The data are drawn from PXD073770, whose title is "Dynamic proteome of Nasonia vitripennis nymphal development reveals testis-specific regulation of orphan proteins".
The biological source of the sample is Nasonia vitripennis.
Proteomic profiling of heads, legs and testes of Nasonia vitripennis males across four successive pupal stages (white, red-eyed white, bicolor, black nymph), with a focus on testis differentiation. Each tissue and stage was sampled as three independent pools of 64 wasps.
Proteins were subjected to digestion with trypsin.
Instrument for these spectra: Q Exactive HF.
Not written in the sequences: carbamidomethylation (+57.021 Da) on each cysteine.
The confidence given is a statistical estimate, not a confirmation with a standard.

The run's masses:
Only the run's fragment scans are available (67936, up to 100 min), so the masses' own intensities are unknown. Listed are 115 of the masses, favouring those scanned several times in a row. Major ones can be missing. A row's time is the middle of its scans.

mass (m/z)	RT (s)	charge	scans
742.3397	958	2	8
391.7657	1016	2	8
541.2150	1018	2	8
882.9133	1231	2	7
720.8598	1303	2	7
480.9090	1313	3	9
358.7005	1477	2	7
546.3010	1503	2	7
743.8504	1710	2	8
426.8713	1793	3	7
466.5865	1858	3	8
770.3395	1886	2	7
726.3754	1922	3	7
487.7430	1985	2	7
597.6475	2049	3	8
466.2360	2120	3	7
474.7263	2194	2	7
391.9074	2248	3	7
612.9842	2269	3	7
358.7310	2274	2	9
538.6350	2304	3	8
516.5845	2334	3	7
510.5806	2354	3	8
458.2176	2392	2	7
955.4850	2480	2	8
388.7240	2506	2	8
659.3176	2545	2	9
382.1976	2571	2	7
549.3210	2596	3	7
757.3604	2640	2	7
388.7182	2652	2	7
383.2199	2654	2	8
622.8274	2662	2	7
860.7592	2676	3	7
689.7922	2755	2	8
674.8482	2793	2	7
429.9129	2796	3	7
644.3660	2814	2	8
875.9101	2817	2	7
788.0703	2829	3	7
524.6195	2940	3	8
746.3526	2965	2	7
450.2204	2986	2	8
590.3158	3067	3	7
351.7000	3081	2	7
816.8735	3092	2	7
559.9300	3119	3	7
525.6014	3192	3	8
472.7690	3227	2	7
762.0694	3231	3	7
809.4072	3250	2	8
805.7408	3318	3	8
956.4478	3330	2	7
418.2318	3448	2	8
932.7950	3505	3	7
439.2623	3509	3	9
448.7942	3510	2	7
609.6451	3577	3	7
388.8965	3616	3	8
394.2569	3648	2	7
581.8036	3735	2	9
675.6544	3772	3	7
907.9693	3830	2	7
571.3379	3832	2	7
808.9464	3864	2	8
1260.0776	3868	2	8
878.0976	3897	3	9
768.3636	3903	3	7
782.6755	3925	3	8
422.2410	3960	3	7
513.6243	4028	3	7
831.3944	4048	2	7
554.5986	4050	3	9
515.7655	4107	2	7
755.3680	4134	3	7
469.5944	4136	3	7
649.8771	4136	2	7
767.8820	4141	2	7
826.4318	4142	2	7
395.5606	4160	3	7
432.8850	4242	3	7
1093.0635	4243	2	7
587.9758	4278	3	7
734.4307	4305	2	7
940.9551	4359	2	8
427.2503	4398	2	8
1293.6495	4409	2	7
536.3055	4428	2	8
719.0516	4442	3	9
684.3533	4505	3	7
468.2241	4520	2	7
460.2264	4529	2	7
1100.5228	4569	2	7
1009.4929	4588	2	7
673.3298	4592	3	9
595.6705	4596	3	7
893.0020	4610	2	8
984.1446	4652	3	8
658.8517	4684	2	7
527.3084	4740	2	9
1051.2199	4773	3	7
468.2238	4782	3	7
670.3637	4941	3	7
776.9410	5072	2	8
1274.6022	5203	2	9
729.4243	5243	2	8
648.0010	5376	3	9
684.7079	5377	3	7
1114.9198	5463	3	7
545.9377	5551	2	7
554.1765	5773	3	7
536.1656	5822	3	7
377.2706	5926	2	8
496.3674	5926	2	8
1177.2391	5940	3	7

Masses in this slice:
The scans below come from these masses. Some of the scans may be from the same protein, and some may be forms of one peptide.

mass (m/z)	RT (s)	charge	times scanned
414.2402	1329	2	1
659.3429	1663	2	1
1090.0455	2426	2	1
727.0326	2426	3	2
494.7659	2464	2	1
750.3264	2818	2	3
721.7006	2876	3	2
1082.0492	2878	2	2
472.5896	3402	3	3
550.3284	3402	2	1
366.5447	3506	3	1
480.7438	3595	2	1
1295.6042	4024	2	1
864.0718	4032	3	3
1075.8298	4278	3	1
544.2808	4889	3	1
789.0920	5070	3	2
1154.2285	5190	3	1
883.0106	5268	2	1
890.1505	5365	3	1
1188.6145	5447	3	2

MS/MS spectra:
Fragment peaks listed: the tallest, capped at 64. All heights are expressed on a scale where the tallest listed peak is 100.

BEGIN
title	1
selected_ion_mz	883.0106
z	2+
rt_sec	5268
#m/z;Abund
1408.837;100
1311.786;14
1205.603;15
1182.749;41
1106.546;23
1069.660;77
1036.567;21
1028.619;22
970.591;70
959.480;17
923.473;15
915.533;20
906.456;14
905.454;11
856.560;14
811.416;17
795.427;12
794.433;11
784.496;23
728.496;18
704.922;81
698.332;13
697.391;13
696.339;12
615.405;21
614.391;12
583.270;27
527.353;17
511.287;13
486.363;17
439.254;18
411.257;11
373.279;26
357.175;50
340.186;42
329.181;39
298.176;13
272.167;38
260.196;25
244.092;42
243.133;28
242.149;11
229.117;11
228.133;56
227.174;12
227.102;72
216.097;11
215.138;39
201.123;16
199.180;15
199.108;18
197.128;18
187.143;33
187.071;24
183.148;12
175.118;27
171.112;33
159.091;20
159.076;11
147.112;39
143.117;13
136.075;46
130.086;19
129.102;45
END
Peak labels: 129.102 is y1-H2O+; 130.086 is y1-NH3+; 143.117 is a2+; 147.112 is y1+; 159.076 is int. GE-CO; 171.112 is b2+; 187.071 is int. GE; 199.108 is int. EP-CO; 199.180 is int. IL-CO; 215.138 is int. EI-CO; 227.102 is int. EP; 227.174 is int. IL; 228.133 is b3+; 242.149 is int. QL; 243.133 is int. EI; 244.092 is int. GGE; 260.196 is y2+; 329.181 is a4+; 340.186 is int. PEI; 357.175 is b4+; 373.279 is y3+; 439.254 is int. PEIV; 486.363 is y4+; 583.270 is b6+; 615.405 is y5+; 704.922 is y12++; 728.496 is y6+; 795.427 is b8+; 970.591 is y8+; 1069.660 is y9+; 1182.749 is y10+; 1311.786 is y11+; 1408.837 is y12+
Top hit: IGGEPEIVNQLEILLK [high, 99%]
Protein: RAP domain-containing protein (A0A7M6UUU4)

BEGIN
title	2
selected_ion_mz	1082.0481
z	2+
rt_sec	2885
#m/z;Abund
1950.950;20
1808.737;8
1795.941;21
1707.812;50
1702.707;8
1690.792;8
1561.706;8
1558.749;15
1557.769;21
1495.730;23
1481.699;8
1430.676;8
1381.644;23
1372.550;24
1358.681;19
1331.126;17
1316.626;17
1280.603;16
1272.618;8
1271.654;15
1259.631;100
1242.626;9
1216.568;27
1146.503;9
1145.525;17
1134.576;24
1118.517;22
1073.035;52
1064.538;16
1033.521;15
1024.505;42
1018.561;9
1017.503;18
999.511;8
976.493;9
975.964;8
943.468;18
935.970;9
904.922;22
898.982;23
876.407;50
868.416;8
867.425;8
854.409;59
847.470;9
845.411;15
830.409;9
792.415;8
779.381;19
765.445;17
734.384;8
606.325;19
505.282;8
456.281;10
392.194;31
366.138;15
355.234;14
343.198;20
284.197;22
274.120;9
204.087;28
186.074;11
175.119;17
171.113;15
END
Peak labels: 171.113 is b2+; 284.197 is b3+; 343.198 is int. LQT; 355.234 is b4+; 392.194 is y3+; 456.281 is b5+; 505.282 is y4+; 606.325 is y5+; 734.384 is y6+; 779.381 is b15++; 845.411 is y15-H2O++; 847.470 is y7+; 854.409 is y15++; 904.922 is y16++; 943.468 is b18++; 1033.521 is y9+; 1073.035 is p-H2O++; 1134.576 is y10+; 1271.654 is y11+; 1316.626 is b13+; 1358.681 is y12+; 1495.730 is y13+; 1557.769 is b15+; 1690.792 is y15-NH3+; 1707.812 is y15+
Top hit: GILATPDHSHTGELQTLNMK [high, 99%]
Protein: Isocitrate dehydrogenase [NAD] subunit, mitochondrial (A0A7M7QYD1)

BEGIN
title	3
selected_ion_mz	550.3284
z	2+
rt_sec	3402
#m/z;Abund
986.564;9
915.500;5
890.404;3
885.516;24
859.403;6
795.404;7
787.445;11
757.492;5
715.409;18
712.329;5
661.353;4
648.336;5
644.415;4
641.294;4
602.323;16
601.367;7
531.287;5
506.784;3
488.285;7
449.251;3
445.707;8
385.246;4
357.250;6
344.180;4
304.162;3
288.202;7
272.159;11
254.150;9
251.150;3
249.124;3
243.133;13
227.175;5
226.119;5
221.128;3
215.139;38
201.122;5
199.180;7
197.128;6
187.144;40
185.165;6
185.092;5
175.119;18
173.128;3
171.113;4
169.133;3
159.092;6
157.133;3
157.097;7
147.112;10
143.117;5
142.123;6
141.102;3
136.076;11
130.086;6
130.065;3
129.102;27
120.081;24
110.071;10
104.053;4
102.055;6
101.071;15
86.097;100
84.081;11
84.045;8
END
Peak labels: 84.045 is immonium E-H2O; 86.097 is immonium L/I; 102.055 is immonium E; 143.117 is int. GL-CO; 171.113 is int. GL; 175.119 is y1+; 187.144 is a2+; 197.128 is b2-H2O+; 199.180 is int. LL-CO; 215.139 is b2+; 227.175 is int. LL; 243.133 is int. EI; 254.150 is b3-H2O+; 272.159 is b3+; 288.202 is y2+; 357.250 is a4+; 385.246 is b4+; 531.287 is y4+; 602.323 is y5+; 715.409 is y6+; 885.516 is y8+; 986.564 is y9+
Top hit: ITGLLANEIR [high, 99%]
Protein: RAP domain-containing protein (A0A7M6UUU4)

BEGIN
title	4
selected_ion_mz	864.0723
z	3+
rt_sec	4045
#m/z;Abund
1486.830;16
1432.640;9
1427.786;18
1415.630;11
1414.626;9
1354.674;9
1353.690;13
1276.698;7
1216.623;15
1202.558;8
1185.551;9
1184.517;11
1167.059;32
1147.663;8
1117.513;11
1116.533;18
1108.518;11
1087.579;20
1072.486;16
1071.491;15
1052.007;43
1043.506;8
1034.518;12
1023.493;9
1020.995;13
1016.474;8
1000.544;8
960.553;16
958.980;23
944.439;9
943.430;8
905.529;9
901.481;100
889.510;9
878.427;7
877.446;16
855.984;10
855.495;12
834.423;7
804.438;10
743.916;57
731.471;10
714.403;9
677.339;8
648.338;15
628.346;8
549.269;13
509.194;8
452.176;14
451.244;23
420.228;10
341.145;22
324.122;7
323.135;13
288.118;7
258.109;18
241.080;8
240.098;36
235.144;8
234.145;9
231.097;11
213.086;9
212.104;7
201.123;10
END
Peak labels: 213.086 is int. TE-H2O; 231.097 is int. TE; 240.098 is b2-H2O+; 241.080 is b2-NH3+; 258.109 is b2+; 288.118 is int. TEG; 341.145 is b3-H2O+; 420.228 is y3+; 451.244 is y8++; 549.269 is y4+; 648.338 is y5+; 677.339 is y12++; 804.438 is y7+; 877.446 is y16++; 901.481 is y8+; 958.980 is y17++; 1000.544 is y9+; 1023.493 is y18++; 1043.506 is y19-NH3++; 1052.007 is y19++; 1087.579 is y10+; 1116.533 is y20++; 1167.059 is y21++; 1216.623 is y11+; 1353.690 is y12+
Top hit: EQTEGEYSALEHESVPGVVECLK [high, 99%]
Protein: Isocitrate dehydrogenase [NAD] subunit, mitochondrial (A0A7M7QYD1)

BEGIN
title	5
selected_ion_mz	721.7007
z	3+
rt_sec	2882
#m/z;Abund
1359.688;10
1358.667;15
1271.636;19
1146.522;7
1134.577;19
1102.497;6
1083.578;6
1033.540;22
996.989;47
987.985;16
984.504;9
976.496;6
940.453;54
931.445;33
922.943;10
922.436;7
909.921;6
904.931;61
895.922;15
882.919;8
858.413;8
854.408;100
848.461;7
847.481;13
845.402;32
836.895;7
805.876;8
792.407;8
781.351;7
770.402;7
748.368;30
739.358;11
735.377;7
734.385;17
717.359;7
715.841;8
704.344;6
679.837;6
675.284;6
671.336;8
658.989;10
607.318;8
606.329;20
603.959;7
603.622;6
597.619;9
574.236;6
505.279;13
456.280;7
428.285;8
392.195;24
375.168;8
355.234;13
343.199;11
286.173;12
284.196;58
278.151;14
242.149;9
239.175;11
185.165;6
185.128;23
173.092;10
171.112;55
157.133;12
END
The same neutral mass as scan 2, in a different charge state and at about the same time. The peaks in common include scan 2's y5+, y6+, y9+, y10+, y11+, y12+, y15++ and y16++.
Peak labels: 157.133 is int. LA-CO; 171.112 is b2+; 173.092 is int. AT; 185.128 is int. LA; 242.149 is int. LQ; 278.151 is y2+; 284.196 is b3+; 286.173 is int. LAT; 343.199 is int. LQT; 355.234 is b4+; 375.168 is y3-NH3+; 392.195 is y3+; 428.285 is a5+; 456.280 is b5+; 505.279 is y4+; 574.236 is int. PDHSH; 606.329 is y5+; 675.284 is int. PDHSHT; 679.837 is y12++; 717.359 is y6-NH3+; 734.385 is y6+; 739.358 is y13-H2O++; 748.368 is y13++; 805.876 is y14++; 845.402 is y15-H2O++; 854.408 is y15++; 895.922 is y16-H2O++; 904.931 is y16++; 931.445 is y17-H2O++; 940.453 is y17++; 987.985 is y18-H2O++; 996.989 is y18++; 1033.540 is y9+; 1134.577 is y10+; 1271.636 is y11+; 1358.667 is y12+
Top hit: GILATPDHSHTGELQTLNMK [high, 99%]
Protein: Isocitrate dehydrogenase [NAD] subunit, mitochondrial (A0A7M7QYD1)

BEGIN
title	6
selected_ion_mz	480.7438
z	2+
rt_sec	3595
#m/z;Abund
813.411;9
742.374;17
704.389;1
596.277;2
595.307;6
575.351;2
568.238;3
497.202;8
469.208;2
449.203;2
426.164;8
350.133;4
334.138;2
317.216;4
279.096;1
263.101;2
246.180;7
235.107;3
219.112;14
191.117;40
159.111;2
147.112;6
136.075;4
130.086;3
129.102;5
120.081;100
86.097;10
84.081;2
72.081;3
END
Peak labels: 72.081 is immonium V; 84.081 is immonium K-NH3; 120.081 is immonium F; 129.102 is y1-H2O+; 130.086 is y1-NH3+; 136.075 is immonium Y; 147.112 is y1+; 191.117 is a2+; 219.112 is b2+; 235.107 is int. YA; 246.180 is y2+; 263.101 is int. FD; 279.096 is int. DY; 317.216 is y3+; 334.138 is int. AFD; 350.133 is int. DYA; 426.164 is int. FDY; 449.203 is int. DYAV; 497.202 is int. AFDY; 595.307 is y5+; 742.374 is y6+; 813.411 is y7+
Top hit: FAFDYAVK [high, 99%]
Protein: Isocitrate dehydrogenase [NAD] subunit, mitochondrial (A0A7M7QYD1)

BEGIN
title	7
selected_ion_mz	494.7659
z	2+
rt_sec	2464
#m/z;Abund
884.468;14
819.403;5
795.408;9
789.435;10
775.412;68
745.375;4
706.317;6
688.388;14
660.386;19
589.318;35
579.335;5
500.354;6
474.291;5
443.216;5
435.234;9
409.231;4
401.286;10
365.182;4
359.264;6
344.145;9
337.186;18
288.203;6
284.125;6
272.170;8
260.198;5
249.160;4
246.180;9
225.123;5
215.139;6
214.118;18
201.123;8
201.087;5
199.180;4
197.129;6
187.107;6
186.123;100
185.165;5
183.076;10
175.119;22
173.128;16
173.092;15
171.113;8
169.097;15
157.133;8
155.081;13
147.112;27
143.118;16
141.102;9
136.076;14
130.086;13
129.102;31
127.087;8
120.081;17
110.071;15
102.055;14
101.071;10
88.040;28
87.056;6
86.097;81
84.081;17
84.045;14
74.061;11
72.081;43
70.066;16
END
Peak labels: 72.081 is immonium V; 86.097 is immonium L/I; 87.056 is a1+; 88.040 is immonium D; 175.119 is y1+; 186.123 is a2+; 214.118 is b2+; 288.203 is y2+; 401.286 is y3+; 500.354 is y4+; 660.386 is y5+; 775.412 is y6+
Top hit: NVDCVIIR [high, 99%]
Protein: Isocitrate dehydrogenase [NAD] subunit, mitochondrial (A0A7M7QYD1)
Likely also present: EATVDDLVK/2 at m/z 495.26, with 147.112 is y1+; 201.087 is b2+; 246.180 is y2+; 359.264 is y3+; 474.291 is y4+; 589.318 is y5+; 688.388 is y6+; 789.435 is y7+

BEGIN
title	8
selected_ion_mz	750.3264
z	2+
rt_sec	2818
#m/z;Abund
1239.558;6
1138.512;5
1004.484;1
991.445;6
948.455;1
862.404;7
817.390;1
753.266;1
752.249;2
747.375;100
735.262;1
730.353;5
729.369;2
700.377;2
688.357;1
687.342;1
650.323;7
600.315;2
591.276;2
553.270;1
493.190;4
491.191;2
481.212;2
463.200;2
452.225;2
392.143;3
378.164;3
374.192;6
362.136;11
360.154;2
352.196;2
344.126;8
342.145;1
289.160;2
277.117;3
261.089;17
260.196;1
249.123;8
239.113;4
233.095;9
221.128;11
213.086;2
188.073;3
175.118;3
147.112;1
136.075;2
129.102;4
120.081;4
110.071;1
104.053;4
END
Peak labels: 104.053 is immonium M; 120.081 is immonium F; 136.075 is immonium Y; 175.118 is y1+; 213.086 is int. DP; 221.128 is int. TF-CO; 233.095 is a2+; 249.123 is int. TF; 261.089 is b2+; 277.117 is int. FE; 289.160 is y2+; 344.126 is b3-H2O+; 360.154 is int. ETF-H2O; 362.136 is b3+; 374.192 is y6++; 378.164 is int. ETF; 392.143 is int. FED; 452.225 is y3+; 491.191 is b4-H2O+; 493.190 is int. TFED; 553.270 is y4+; 650.323 is y5+; 729.369 is y6-H2O+; 730.353 is y6-NH3+; 735.262 is b6-H2O+; 747.375 is y6+; 753.266 is b6+; 862.404 is y7+; 991.445 is y8+; 1138.512 is y9+; 1239.558 is y10+
Top hit: METFEDPPTYNR [high, 99%]
Protein: V-type proton ATPase subunit a (100116803, A0A7M7H6T3)

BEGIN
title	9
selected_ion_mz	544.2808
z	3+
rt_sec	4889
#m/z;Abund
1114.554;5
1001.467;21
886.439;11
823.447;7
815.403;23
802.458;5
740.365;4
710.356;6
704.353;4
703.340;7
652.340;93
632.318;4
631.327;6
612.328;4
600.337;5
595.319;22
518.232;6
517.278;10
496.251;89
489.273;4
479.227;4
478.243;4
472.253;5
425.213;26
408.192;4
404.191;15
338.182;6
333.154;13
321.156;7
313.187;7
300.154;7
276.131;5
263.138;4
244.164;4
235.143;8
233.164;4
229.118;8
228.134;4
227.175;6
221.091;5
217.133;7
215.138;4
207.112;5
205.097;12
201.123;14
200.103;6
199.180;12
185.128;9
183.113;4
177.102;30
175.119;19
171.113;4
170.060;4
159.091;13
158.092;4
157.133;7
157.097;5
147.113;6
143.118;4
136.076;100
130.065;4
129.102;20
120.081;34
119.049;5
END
Peak labels: 120.081 is immonium F; 129.102 is int. GV-CO; 136.076 is immonium Y; 143.118 is int. VA-CO; 157.097 is int. GV; 157.133 is int. AL-CO; 158.092 is y1-NH3+; 171.113 is int. VA; 175.119 is y1+; 177.102 is a2+; 185.128 is int. AL; 199.180 is int. LI-CO; 200.103 is int. QA; 201.123 is int. ID-CO; 205.097 is b2+; 221.091 is int. YG; 227.175 is int. LI; 228.134 is int. GVA; 229.118 is int. ID; 276.131 is int. FQ; 300.154 is int. IDA; 313.187 is int. QAL; 321.156 is y2-NH3+; 333.154 is b3+; 338.182 is y2+; 404.191 is b4+; 425.213 is y3+; 478.243 is y4-H2O+; 479.227 is y4-NH3+; 496.251 is y4+; 517.278 is b5+; 595.319 is y5+; 652.340 is y6+; 815.403 is y7+; 886.439 is y8+; 1001.467 is y9+; 1114.554 is y10+
Top hit: GFQALIDAYGVASYR [high, 99%]
Protein: V-type proton ATPase subunit a (100116803, A0A7M7H6T3)

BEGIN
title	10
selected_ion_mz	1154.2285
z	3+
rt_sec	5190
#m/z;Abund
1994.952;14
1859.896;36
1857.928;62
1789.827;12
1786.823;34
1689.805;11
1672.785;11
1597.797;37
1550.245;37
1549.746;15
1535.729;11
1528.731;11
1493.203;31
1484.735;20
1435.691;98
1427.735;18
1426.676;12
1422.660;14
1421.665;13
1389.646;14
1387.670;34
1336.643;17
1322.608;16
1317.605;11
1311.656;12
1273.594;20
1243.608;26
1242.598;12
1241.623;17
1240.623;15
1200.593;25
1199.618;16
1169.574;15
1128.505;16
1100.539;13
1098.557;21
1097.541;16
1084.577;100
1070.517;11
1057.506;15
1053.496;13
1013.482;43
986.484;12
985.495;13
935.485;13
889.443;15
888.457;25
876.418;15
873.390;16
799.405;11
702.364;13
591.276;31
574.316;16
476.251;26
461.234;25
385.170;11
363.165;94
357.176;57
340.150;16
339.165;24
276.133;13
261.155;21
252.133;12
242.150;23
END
Peak labels: 242.150 is int. QL; 261.155 is y2+; 276.133 is int. FQ; 357.176 is int. QLD; 363.165 is b3+; 461.234 is y4+; 476.251 is b4+; 574.316 is y5+; 591.276 is b5+; 702.364 is y6+; 799.405 is y14++; 888.457 is y7+; 1053.496 is y18-NH3++; 1057.506 is b18-NH3++; 1084.577 is y9+; 1199.618 is y10+; 1243.608 is y21++; 1336.643 is y22++; 1387.670 is y12+; 1426.676 is y24-H2O++; 1435.691 is y24++; 1493.203 is y25++; 1549.746 is y26++; 1550.245 is y26++ 13C; 1597.797 is y14+; 1857.928 is y16+; 1994.952 is y17+
Top hit: SFQLDPTWSYIQHPYPIGMDPVWQLAENK [high, 99%]
Protein: V-type proton ATPase subunit a (100116803, A0A7M7H6T3)

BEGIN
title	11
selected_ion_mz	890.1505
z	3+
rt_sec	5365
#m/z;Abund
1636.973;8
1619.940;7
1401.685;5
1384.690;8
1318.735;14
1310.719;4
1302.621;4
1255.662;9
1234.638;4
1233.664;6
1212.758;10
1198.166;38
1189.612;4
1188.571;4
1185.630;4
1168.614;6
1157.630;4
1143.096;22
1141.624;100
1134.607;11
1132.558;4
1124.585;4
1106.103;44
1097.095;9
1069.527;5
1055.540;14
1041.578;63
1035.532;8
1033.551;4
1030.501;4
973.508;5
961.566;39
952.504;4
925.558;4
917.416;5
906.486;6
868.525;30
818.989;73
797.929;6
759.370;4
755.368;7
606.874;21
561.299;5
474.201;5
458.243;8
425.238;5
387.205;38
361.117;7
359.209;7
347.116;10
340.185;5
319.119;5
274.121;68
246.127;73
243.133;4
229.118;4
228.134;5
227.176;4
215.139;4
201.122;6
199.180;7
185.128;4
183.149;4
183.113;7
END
Peak labels: 185.128 is int. IA; 199.180 is int. LI-CO; 201.122 is int. LD-CO; 215.139 is int. TI; 227.176 is int. LI; 229.118 is int. LD; 243.133 is int. IE; 246.127 is a2+; 274.121 is b2+; 347.116 is int. CW; 359.209 is a3+; 361.117 is int. AEC; 387.205 is b3+; 425.238 is int. PVLD; 458.243 is b4+; 474.201 is int. IAEC; 606.874 is y10++; 818.989 is y14++; 868.525 is y15++; 961.566 is y16++; 1041.578 is y17++; 1097.095 is y18-H2O++; 1106.103 is y18++; 1141.624 is y19++; 1198.166 is y20++; 1212.758 is y10+; 1619.940 is y14-NH3+; 1636.973 is y14+
Top hit: CLIAECWVPVLDIETIQLALRR [fairly high, 90%]
Protein: V-type proton ATPase subunit a (100116803, A0A7M7H6T3)

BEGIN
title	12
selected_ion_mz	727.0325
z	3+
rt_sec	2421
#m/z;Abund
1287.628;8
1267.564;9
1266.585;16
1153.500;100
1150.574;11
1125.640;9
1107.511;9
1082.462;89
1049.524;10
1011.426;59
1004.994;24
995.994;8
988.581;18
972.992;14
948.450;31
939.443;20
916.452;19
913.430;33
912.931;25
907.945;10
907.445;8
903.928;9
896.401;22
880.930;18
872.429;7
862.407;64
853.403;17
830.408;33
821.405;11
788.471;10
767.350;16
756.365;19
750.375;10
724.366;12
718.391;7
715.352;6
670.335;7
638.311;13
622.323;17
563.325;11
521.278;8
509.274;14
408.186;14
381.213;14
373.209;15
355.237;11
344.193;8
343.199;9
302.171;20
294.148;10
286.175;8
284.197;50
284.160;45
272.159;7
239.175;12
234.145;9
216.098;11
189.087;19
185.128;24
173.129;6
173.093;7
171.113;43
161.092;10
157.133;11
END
Compared with scan 2, this peptide measures about 15.99 Da heavier. Recurring here: that scan's b2+, b3+ and b4+. Moved by the same mass: scan 2's y3+ to 408.186, y4+ to 521.278, y5+ to 622.323, y6+ to 750.375, y9+ to 1049.524.
Peak labels: 171.113 is b2+; 284.197 is b3+; 286.175 is int. LAT; 294.148 is y2+; 343.199 is int. LQT; 344.193 is y3-CH4SO+; 355.237 is b4+; 408.186 is y3+; 521.278 is y4+; 622.323 is y5+; 715.352 is b14++; 724.366 is y13-CH4SO++; 750.375 is y6+; 756.365 is y13++; 821.405 is b16-NH3++; 830.408 is y15-CH4SO++; 853.403 is y15-H2O++; 862.407 is y15++; 880.930 is y16-CH4SO++; 903.928 is y16-H2O++; 912.931 is y16++; 913.430 is y16++ 13C; 916.452 is y17-CH4SO++; 939.443 is y17-H2O++; 948.450 is y17++; 972.992 is y18-CH4SO++; 995.994 is y18-H2O++; 1004.994 is y18++; 1049.524 is y9+; 1150.574 is y10+; 1287.628 is y11+
Top hit: GILATPDHSHTGELQTLNM(ox)K [high, 99%]
Protein: Isocitrate dehydrogenase [NAD] subunit, mitochondrial (A0A7M7QYD1)
Likely also present: TSIAADEEEGAFSK/2 at m/z 727.84, with 189.087 is b2+; 234.145 is y2+; 302.171 is b3+; 373.209 is b4+; 381.213 is y3+; 509.274 is y5+; 638.311 is y6+; 896.401 is y8+; 1011.426 is y9+; 1082.462 is y10+; 1153.500 is y11+; 1266.585 is y12+

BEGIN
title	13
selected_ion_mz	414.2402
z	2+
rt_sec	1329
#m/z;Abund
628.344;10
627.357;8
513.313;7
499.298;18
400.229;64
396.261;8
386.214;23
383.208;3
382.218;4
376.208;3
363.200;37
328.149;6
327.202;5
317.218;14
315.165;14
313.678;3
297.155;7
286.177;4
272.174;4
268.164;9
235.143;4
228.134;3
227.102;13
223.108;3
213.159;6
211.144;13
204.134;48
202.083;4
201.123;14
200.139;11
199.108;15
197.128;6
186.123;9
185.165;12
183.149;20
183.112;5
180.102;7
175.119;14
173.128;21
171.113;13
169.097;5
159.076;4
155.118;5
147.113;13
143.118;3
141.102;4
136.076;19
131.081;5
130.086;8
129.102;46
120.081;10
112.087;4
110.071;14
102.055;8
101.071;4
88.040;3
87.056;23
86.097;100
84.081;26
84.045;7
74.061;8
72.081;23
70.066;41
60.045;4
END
Peak labels: 60.045 is immonium S; 70.066 is immonium P; 86.097 is immonium L/I; 87.056 is immonium N; 112.087 is immonium R-NH3; 173.128 is a2+; 175.119 is y1+; 183.112 is b2-H2O+; 201.123 is b2+; 297.155 is b3-H2O+; 315.165 is b3+; 382.218 is y4-H2O+; 400.229 is y4+; 513.313 is y5+; 627.357 is y6+
Top hit: LSNIPAGR [high, 99%]
Protein: RAP domain-containing protein (A0A7M6UUU4)
Likely also present: TPEIGGPR/2 at m/z 413.73, with 199.108 is b2+; 328.149 is b3+; 386.214 is y4+; 499.298 is y5+; 628.344 is y6+

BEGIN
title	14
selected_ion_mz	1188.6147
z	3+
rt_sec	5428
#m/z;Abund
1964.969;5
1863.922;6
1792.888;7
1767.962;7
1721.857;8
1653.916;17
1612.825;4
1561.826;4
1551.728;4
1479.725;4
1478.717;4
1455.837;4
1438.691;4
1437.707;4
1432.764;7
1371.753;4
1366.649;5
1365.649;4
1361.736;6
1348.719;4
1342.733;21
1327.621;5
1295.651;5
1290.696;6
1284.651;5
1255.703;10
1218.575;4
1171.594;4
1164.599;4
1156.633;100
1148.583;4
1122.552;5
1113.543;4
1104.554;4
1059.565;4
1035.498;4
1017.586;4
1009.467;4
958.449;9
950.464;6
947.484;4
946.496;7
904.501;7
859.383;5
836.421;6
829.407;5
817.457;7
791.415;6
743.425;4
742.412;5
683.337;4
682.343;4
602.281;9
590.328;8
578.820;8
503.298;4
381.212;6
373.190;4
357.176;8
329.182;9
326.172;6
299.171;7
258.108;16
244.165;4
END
Peak labels: 258.108 is b3+; 326.172 is int. PVE; 329.182 is a4+; 357.176 is b4+; 503.298 is y5+; 578.820 is y11++; 590.328 is y6+; 602.281 is int. PVEFE; 682.343 is b7+; 817.457 is y8+; 829.407 is b8+; 946.496 is y9+; 958.449 is b9+; 1059.565 is y10+; 1156.633 is y11+; 1218.575 is b11+; 1255.703 is y12+; 1342.733 is y13+; 1365.649 is b12+; 1366.649 is b12+ 13C; 1455.837 is y14+; 1478.717 is b13+; 1479.725 is b13+ 13C; 1653.916 is y16+; 1767.962 is y17+
Top hit: AADVPVEFEPYFLSEVNPTLSVPLEQVSGSIAR picked at isotope +3 [high, 98%]
Protein: Isocitrate dehydrogenase [NAD] subunit, mitochondrial (A0A7M7QYD1)

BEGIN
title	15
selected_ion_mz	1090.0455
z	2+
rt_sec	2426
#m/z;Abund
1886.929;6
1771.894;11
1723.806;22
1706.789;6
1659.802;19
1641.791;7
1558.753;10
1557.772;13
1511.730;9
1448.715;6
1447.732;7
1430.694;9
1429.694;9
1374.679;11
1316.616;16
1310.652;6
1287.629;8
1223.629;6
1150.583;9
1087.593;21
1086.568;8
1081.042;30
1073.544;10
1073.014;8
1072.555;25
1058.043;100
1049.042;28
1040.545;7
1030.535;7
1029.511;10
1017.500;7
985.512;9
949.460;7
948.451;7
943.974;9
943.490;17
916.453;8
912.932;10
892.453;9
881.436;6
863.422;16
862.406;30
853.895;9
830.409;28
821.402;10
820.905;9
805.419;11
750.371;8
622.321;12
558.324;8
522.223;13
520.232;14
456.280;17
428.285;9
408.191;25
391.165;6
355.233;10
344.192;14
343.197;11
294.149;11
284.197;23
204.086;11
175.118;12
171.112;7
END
The same neutral mass as scan 12, at another charge and at about the same time. The peaks in common include scan 12's y3+, y5+, y6+, y10+, y11+, y15++, y16++ and y17++.
Peak labels: 171.112 is b2+; 284.197 is b3+; 294.149 is y2+; 343.197 is int. LQT; 344.192 is y3-CH4SO+; 355.233 is b4+; 391.165 is y3-NH3+; 408.191 is y3+; 428.285 is a5+; 456.280 is b5+; 558.324 is y5-CH4SO+; 622.321 is y5+; 750.371 is y6+; 805.419 is b8+; 820.905 is b16-H2O++; 821.402 is b16-NH3++; 830.409 is y15-CH4SO++; 853.895 is y15-NH3++; 862.406 is y15++; 892.453 is b9+; 912.932 is y16++; 916.453 is y17-CH4SO++; 943.490 is b18++; 948.451 is y17++; 1029.511 is b10+; 1058.043 is p-CH4SO++; 1081.042 is p-H2O++; 1150.583 is y10+; 1223.629 is y11-CH4SO+; 1287.629 is y11+; 1316.616 is b13+; 1374.679 is y12+; 1429.694 is b14+; 1430.694 is b14+ 13C; 1447.732 is y13-CH4SO+; 1511.730 is y13+; 1557.772 is b15+; 1641.791 is b16-NH3+; 1659.802 is y15-CH4SO+; 1706.789 is y15-NH3+; 1723.806 is y15+; 1771.894 is b17+
Top hit: GILATPDHSHTGELQTLNM(ox)K [high, 99%]
Protein: Isocitrate dehydrogenase [NAD] subunit, mitochondrial (A0A7M7QYD1)

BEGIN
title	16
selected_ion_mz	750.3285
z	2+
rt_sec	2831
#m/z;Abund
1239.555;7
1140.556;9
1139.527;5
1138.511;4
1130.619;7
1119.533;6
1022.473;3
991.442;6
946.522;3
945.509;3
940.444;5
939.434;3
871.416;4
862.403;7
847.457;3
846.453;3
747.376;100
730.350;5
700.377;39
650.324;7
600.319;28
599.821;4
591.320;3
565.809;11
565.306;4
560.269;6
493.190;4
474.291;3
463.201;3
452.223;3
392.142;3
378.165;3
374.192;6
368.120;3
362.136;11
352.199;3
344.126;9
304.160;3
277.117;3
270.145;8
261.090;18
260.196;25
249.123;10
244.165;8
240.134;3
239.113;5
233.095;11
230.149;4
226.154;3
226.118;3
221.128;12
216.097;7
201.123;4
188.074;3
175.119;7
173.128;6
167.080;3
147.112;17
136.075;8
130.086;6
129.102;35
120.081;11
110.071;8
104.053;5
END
The same precursor as scan 8 and at about the same time. Recurring here: that scan's y3+, y5+, y6+, y6++, y7+, y8+, y9+ and y10+.
Peak labels: 104.053 is immonium M; 120.081 is immonium F; 136.075 is immonium Y; 175.119 is y1+; 233.095 is a2+; 261.090 is b2+; 344.126 is b3-H2O+; 362.136 is b3+; 374.192 is y6++; 378.165 is int. ETF; 392.142 is int. FED; 452.223 is y3+; 493.190 is int. TFED; 650.324 is y5+; 730.350 is y6-NH3+; 747.376 is y6+; 862.403 is y7+; 991.442 is y8+; 1138.511 is y9+; 1239.555 is y10+
Top hit: METFEDPPTYNR [high, 99%]
Protein: V-type proton ATPase subunit a (100116803, A0A7M7H6T3)

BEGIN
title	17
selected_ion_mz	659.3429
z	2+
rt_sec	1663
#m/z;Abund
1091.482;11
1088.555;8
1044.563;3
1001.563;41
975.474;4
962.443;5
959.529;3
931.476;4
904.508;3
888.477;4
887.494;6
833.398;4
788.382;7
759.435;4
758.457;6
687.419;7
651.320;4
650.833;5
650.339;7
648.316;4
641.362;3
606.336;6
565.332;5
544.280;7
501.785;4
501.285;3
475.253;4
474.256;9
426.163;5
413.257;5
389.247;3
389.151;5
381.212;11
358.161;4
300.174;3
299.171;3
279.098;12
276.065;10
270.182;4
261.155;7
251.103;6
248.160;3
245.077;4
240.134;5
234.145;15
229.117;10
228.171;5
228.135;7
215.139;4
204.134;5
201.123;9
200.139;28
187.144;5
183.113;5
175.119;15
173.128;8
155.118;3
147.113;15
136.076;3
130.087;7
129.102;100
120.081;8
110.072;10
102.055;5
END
Peak labels: 102.055 is immonium E; 129.102 is y1-H2O+; 130.087 is y1-NH3+; 147.113 is y1+; 187.144 is a2+; 215.139 is b2+; 248.160 is y2+; 474.256 is y4+; 788.382 is y7+
Top hit: LTNSLNAEPETK picked at isotope +1 [medium, 65%]
Protein: Uncharacterized protein (100677823, A0A7M7GDX1), if the peptide is right

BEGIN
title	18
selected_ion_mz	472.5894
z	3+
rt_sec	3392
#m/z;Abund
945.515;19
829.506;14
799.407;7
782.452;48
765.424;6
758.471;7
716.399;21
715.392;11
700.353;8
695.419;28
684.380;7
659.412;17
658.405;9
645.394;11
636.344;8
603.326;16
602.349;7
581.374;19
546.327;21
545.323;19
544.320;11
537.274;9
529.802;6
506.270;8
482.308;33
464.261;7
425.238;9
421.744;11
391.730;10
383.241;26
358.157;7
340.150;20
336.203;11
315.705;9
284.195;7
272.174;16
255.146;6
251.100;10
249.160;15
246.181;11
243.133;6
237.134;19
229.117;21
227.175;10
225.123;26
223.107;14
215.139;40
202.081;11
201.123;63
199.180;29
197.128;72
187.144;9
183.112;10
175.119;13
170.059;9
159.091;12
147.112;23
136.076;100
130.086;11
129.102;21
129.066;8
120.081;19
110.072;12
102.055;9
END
Peak labels: 102.055 is a1+; 110.072 is immonium H; 129.102 is y1-H2O+; 130.086 is y1-NH3+; 136.076 is immonium Y; 147.112 is y1+; 201.123 is int. LD-CO; 202.081 is int. SN; 215.139 is a2+; 223.107 is int. YS-CO; 225.123 is b2-H2O+; 229.117 is int. LD; 237.134 is int. VH; 243.133 is b2+; 246.181 is y2+; 251.100 is int. YS; 336.203 is int. VVH; 340.150 is b3-H2O+; 358.157 is b3+; 383.241 is y3+; 391.730 is y7++; 464.261 is y8-H2O++; 482.308 is y4+; 529.802 is y9++; 581.374 is y5+; 695.419 is y6+; 765.424 is y7-NH3+; 782.452 is y7+; 945.515 is y8+
Top hit: ELDLYSNVVHVK [high, 99%]
Protein: Isocitrate dehydrogenase [NAD] subunit, mitochondrial (A0A7M7QYD1)

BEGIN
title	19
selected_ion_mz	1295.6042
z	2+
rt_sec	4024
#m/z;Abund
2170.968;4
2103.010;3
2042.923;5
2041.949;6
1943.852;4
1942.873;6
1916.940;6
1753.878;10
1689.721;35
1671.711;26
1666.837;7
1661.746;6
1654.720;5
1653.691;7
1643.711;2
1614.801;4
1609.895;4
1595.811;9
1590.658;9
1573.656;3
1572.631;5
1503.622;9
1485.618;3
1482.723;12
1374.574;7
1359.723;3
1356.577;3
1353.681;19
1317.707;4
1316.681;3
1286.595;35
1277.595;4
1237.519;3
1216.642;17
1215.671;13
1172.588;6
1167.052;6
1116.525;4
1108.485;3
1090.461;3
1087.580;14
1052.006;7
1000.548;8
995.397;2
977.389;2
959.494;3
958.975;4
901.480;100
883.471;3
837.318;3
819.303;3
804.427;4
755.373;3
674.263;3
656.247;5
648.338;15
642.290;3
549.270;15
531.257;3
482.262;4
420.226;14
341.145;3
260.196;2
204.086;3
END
Same neutral mass as scan 4, in a different charge state and at about the same time. Recurring here: that scan's y8+, y9+, y10+, y12+, y17++, y19++, y20++ and y21++.
Peak labels: 260.196 is y2+; 341.145 is b3-H2O+; 420.226 is y3+; 482.262 is int. PGVVE; 531.257 is y4-H2O+; 549.270 is y4+; 642.290 is int. PGVVEC; 648.338 is y5+; 656.247 is b6-H2O+; 674.263 is b6+; 804.427 is y7+; 837.318 is b7+; 883.471 is y8-H2O+; 901.480 is y8+; 958.975 is y17++; 977.389 is b9-H2O+; 995.397 is b9+; 1000.548 is y9+; 1052.006 is y19++; 1087.580 is y10+; 1090.461 is b10-H2O+; 1108.485 is b10+; 1116.525 is y20++; 1167.052 is y21++; 1237.519 is b11+; 1286.595 is p-H2O++; 1353.681 is y12+; 1356.577 is b12-H2O+; 1374.574 is b12+; 1482.723 is y13+; 1485.618 is b13-H2O+; 1503.622 is b13+; 1572.631 is b14-H2O+; 1590.658 is b14+; 1595.811 is y14+; 1666.837 is y15+; 1671.711 is b15-H2O+; 1689.721 is b15+; 1753.878 is y16+; 1916.940 is y17+; 1942.873 is b18+; 2041.949 is b19+; 2103.010 is y19+; 2170.968 is b20+
Top hit: EQTEGEYSALEHESVPGVVECLK [high, 99%]
Protein: Isocitrate dehydrogenase [NAD] subunit, mitochondrial (A0A7M7QYD1)

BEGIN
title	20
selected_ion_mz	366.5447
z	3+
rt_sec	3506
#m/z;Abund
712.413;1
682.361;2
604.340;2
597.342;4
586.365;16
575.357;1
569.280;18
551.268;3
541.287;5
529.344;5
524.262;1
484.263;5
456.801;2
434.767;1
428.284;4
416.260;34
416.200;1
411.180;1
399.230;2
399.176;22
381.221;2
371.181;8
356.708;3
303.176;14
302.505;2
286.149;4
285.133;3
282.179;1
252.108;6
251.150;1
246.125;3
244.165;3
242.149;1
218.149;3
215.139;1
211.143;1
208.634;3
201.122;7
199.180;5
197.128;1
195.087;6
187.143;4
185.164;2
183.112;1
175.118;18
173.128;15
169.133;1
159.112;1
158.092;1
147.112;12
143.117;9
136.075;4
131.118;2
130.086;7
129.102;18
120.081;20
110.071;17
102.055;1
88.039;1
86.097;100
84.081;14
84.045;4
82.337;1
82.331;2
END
Peak labels: 84.045 is immonium Q-NH3; 86.097 is immonium L/I; 110.071 is immonium H; 120.081 is immonium F; 158.092 is y1-NH3+; 175.118 is y1+; 195.087 is b2+; 208.634 is y3++; 242.149 is int. LQ; 252.108 is b3+; 286.149 is y2-NH3+; 303.176 is y2+; 371.181 is a4+; 399.176 is b4+; 399.230 is y3-NH3+; 416.260 is y3+; 529.344 is y4+; 541.287 is a6+; 551.268 is b6-H2O+; 569.280 is b6+; 586.365 is y5+; 682.361 is b7+
Top hit: HGGFLGILQR [high, 99%]
Protein: Phospholipid/glycerol acyltransferase domain-containing protein (100121836, A0A7M7G609)

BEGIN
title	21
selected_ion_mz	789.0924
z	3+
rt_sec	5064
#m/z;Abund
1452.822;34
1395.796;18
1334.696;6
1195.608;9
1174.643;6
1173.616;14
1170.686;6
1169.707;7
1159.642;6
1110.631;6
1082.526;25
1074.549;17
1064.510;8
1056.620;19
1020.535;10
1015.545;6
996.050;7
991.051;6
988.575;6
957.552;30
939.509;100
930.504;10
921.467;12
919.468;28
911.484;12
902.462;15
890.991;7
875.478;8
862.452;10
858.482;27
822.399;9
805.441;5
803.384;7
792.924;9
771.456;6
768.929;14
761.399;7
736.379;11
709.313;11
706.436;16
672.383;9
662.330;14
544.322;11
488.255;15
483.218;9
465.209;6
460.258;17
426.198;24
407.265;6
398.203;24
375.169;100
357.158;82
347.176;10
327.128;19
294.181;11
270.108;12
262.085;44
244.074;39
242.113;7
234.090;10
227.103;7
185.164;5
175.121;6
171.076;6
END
Peak labels: 227.103 is int. PE; 234.090 is a2+; 244.074 is b2-H2O+; 262.085 is b2+; 270.108 is int. PGD; 294.181 is y2+; 327.128 is int. PGDG; 347.176 is a3+; 357.158 is b3-H2O+; 375.169 is b3+; 407.265 is y3+; 426.198 is int. PGDGV; 460.258 is a4+; 483.218 is int. PGDGVG; 488.255 is b4+; 544.322 is y4+; 672.383 is y5+; 771.456 is y6+; 858.482 is y7+; 930.504 is y18-H2O++; 939.509 is y18++; 957.552 is y8+; 996.050 is y19++; 1056.620 is y9+; 1169.707 is y10+; 1395.796 is y12+; 1452.822 is y13+
Top hit: CTLIPGDGVGPELVVSVQHIFK [high, 99%]
Protein: Isocitrate dehydrogenase [NAD] subunit, mitochondrial (A0A7M7QYD1)
Likely also present: TGIPKDAIDYVIYGTVMQEVR/3 at m/z 790.08, with 175.121 is y1+; 662.330 is y5+; 761.399 is y6+; 911.484 is b9+; 919.468 is y8+; 1074.549 is b10+; 1082.526 is y9+; 1173.616 is b11+; 1195.608 is y10+

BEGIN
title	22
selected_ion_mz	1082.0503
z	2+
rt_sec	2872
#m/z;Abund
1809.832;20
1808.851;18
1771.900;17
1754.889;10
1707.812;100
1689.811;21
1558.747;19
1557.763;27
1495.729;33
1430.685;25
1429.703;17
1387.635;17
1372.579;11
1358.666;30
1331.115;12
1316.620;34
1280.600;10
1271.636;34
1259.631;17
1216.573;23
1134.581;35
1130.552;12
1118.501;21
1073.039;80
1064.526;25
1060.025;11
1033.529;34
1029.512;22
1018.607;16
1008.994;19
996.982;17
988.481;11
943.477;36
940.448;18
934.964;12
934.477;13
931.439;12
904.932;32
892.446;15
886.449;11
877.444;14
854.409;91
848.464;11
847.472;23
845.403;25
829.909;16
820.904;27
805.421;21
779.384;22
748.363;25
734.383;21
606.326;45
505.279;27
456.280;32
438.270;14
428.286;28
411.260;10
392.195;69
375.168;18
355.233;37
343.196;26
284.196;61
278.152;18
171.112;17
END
Same precursor as scan 2 and at about the same time. Recurring here: that scan's y9+, y10+, y11+, y12+, y13+, y15+, y15++ and y16++.
Peak labels: 171.112 is b2+; 278.152 is y2+; 284.196 is b3+; 343.196 is int. LQT; 355.233 is b4+; 375.168 is y3-NH3+; 392.195 is y3+; 428.286 is a5+; 438.270 is b5-H2O+; 456.280 is b5+; 505.279 is y4+; 606.326 is y5+; 734.383 is y6+; 748.363 is y13++; 779.384 is b15++; 805.421 is b8+; 820.904 is b16-H2O++; 829.909 is b16++; 845.403 is y15-H2O++; 847.472 is y7+; 854.409 is y15++; 877.444 is b17-H2O++; 886.449 is b17++; 892.446 is b9+; 904.932 is y16++; 931.439 is y17-H2O++; 934.477 is b18-H2O++; 934.964 is b18-NH3++; 940.448 is y17++; 943.477 is b18++; 988.481 is y18-NH3++; 996.982 is y18++; 1008.994 is b19++; 1029.512 is b10+; 1033.529 is y9+; 1073.039 is p-H2O++; 1130.552 is b11+; 1134.581 is y10+; 1271.636 is y11+; 1316.620 is b13+; 1358.666 is y12+; 1429.703 is b14+; 1495.729 is y13+; 1557.763 is b15+; 1689.811 is y15-H2O+; 1707.812 is y15+; 1771.900 is b17+; 1808.851 is y16+
Top hit: GILATPDHSHTGELQTLNMK [high, 99%]
Protein: Isocitrate dehydrogenase [NAD] subunit, mitochondrial (A0A7M7QYD1)

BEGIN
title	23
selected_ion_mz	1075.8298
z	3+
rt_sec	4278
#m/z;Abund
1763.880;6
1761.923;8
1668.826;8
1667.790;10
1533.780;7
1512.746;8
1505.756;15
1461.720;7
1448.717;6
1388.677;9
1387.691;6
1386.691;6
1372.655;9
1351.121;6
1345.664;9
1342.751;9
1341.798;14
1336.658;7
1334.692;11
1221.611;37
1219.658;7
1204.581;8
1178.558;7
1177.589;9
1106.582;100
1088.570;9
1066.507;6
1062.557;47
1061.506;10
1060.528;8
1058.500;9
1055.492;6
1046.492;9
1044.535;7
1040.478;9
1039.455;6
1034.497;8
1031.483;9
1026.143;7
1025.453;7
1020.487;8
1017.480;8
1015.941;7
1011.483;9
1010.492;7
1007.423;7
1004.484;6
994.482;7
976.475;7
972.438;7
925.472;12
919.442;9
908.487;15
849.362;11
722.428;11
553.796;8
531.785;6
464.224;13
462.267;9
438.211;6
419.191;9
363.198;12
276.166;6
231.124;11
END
Peak labels: none
Top hit: no reliable match

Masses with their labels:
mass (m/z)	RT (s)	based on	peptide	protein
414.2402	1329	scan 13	LSNIPAGR	RAP domain-containing protein (A0A7M6UUU4)
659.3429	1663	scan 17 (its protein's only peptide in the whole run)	LTNSLNAEPETK picked at isotope +1 (uncertain)	Uncharacterized protein (A0A7M7GDX1), if the peptide is right (rests on one peptide)
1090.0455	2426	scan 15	GILATPDHSHTGELQTLNM(ox)K	Isocitrate dehydrogenase [NAD] subunit, mitochondrial (A0A7M7QYD1)
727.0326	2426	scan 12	GILATPDHSHTGELQTLNM(ox)K	Isocitrate dehydrogenase [NAD] subunit, mitochondrial (A0A7M7QYD1)
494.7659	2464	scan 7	NVDCVIIR	Isocitrate dehydrogenase [NAD] subunit, mitochondrial (A0A7M7QYD1)
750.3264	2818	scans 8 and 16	METFEDPPTYNR	V-type proton ATPase subunit a (A0A7M7H6T3)
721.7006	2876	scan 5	GILATPDHSHTGELQTLNMK	Isocitrate dehydrogenase [NAD] subunit, mitochondrial (A0A7M7QYD1)
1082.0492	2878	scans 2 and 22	GILATPDHSHTGELQTLNMK	Isocitrate dehydrogenase [NAD] subunit, mitochondrial (A0A7M7QYD1)
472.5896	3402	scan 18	ELDLYSNVVHVK	Isocitrate dehydrogenase [NAD] subunit, mitochondrial (A0A7M7QYD1)
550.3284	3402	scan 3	ITGLLANEIR	RAP domain-containing protein (A0A7M6UUU4)
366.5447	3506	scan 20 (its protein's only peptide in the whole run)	HGGFLGILQR	Phospholipid/glycerol acyltransferase domain-containing protein (A0A7M7G609) (rests on one peptide)
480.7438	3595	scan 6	FAFDYAVK	Isocitrate dehydrogenase [NAD] subunit, mitochondrial (A0A7M7QYD1)
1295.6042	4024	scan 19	EQTEGEYSALEHESVPGVVECLK	Isocitrate dehydrogenase [NAD] subunit, mitochondrial (A0A7M7QYD1)
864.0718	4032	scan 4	EQTEGEYSALEHESVPGVVECLK	Isocitrate dehydrogenase [NAD] subunit, mitochondrial (A0A7M7QYD1)
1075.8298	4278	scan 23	unlabelled	-
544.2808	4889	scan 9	GFQALIDAYGVASYR	V-type proton ATPase subunit a (A0A7M7H6T3)
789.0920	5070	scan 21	CTLIPGDGVGPELVVSVQHIFK	Isocitrate dehydrogenase [NAD] subunit, mitochondrial (A0A7M7QYD1)
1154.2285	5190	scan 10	SFQLDPTWSYIQHPYPIGMDPVWQLAENK	V-type proton ATPase subunit a (A0A7M7H6T3)
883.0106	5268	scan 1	IGGEPEIVNQLEILLK	RAP domain-containing protein (A0A7M6UUU4)
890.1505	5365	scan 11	CLIAECWVPVLDIETIQLALRR	V-type proton ATPase subunit a (A0A7M7H6T3)
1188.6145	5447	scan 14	AADVPVEFEPYFLSEVNPTLSVPLEQVSGSIAR picked at isotope +3	Isocitrate dehydrogenase [NAD] subunit, mitochondrial (A0A7M7QYD1)

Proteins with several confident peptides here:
- Scans 1, 3 and 13: 3 peptides of RAP domain-containing protein (A0A7M6UUU4). These scans cover residues 328-343, 576-583 and 613-622 of its 658 residues.
- Scans 2, 4, 5, 6, 7, 12, 14, 15, 18, 19, 21 and 22: 7 peptides of Isocitrate dehydrogenase [NAD] subunit, mitochondrial (A0A7M7QYD1). These scans cover residues 43-97, 104-123, 127-138, 149-179 and 192-199 of its 373 residues.
- Scans 8, 9, 10, 11 and 16: 4 peptides of V-type proton ATPase subunit a (100116803, A0A7M7H6T3). These scans cover residues 328-349, 365-376, 383-397 and 504-532 of its 849 residues.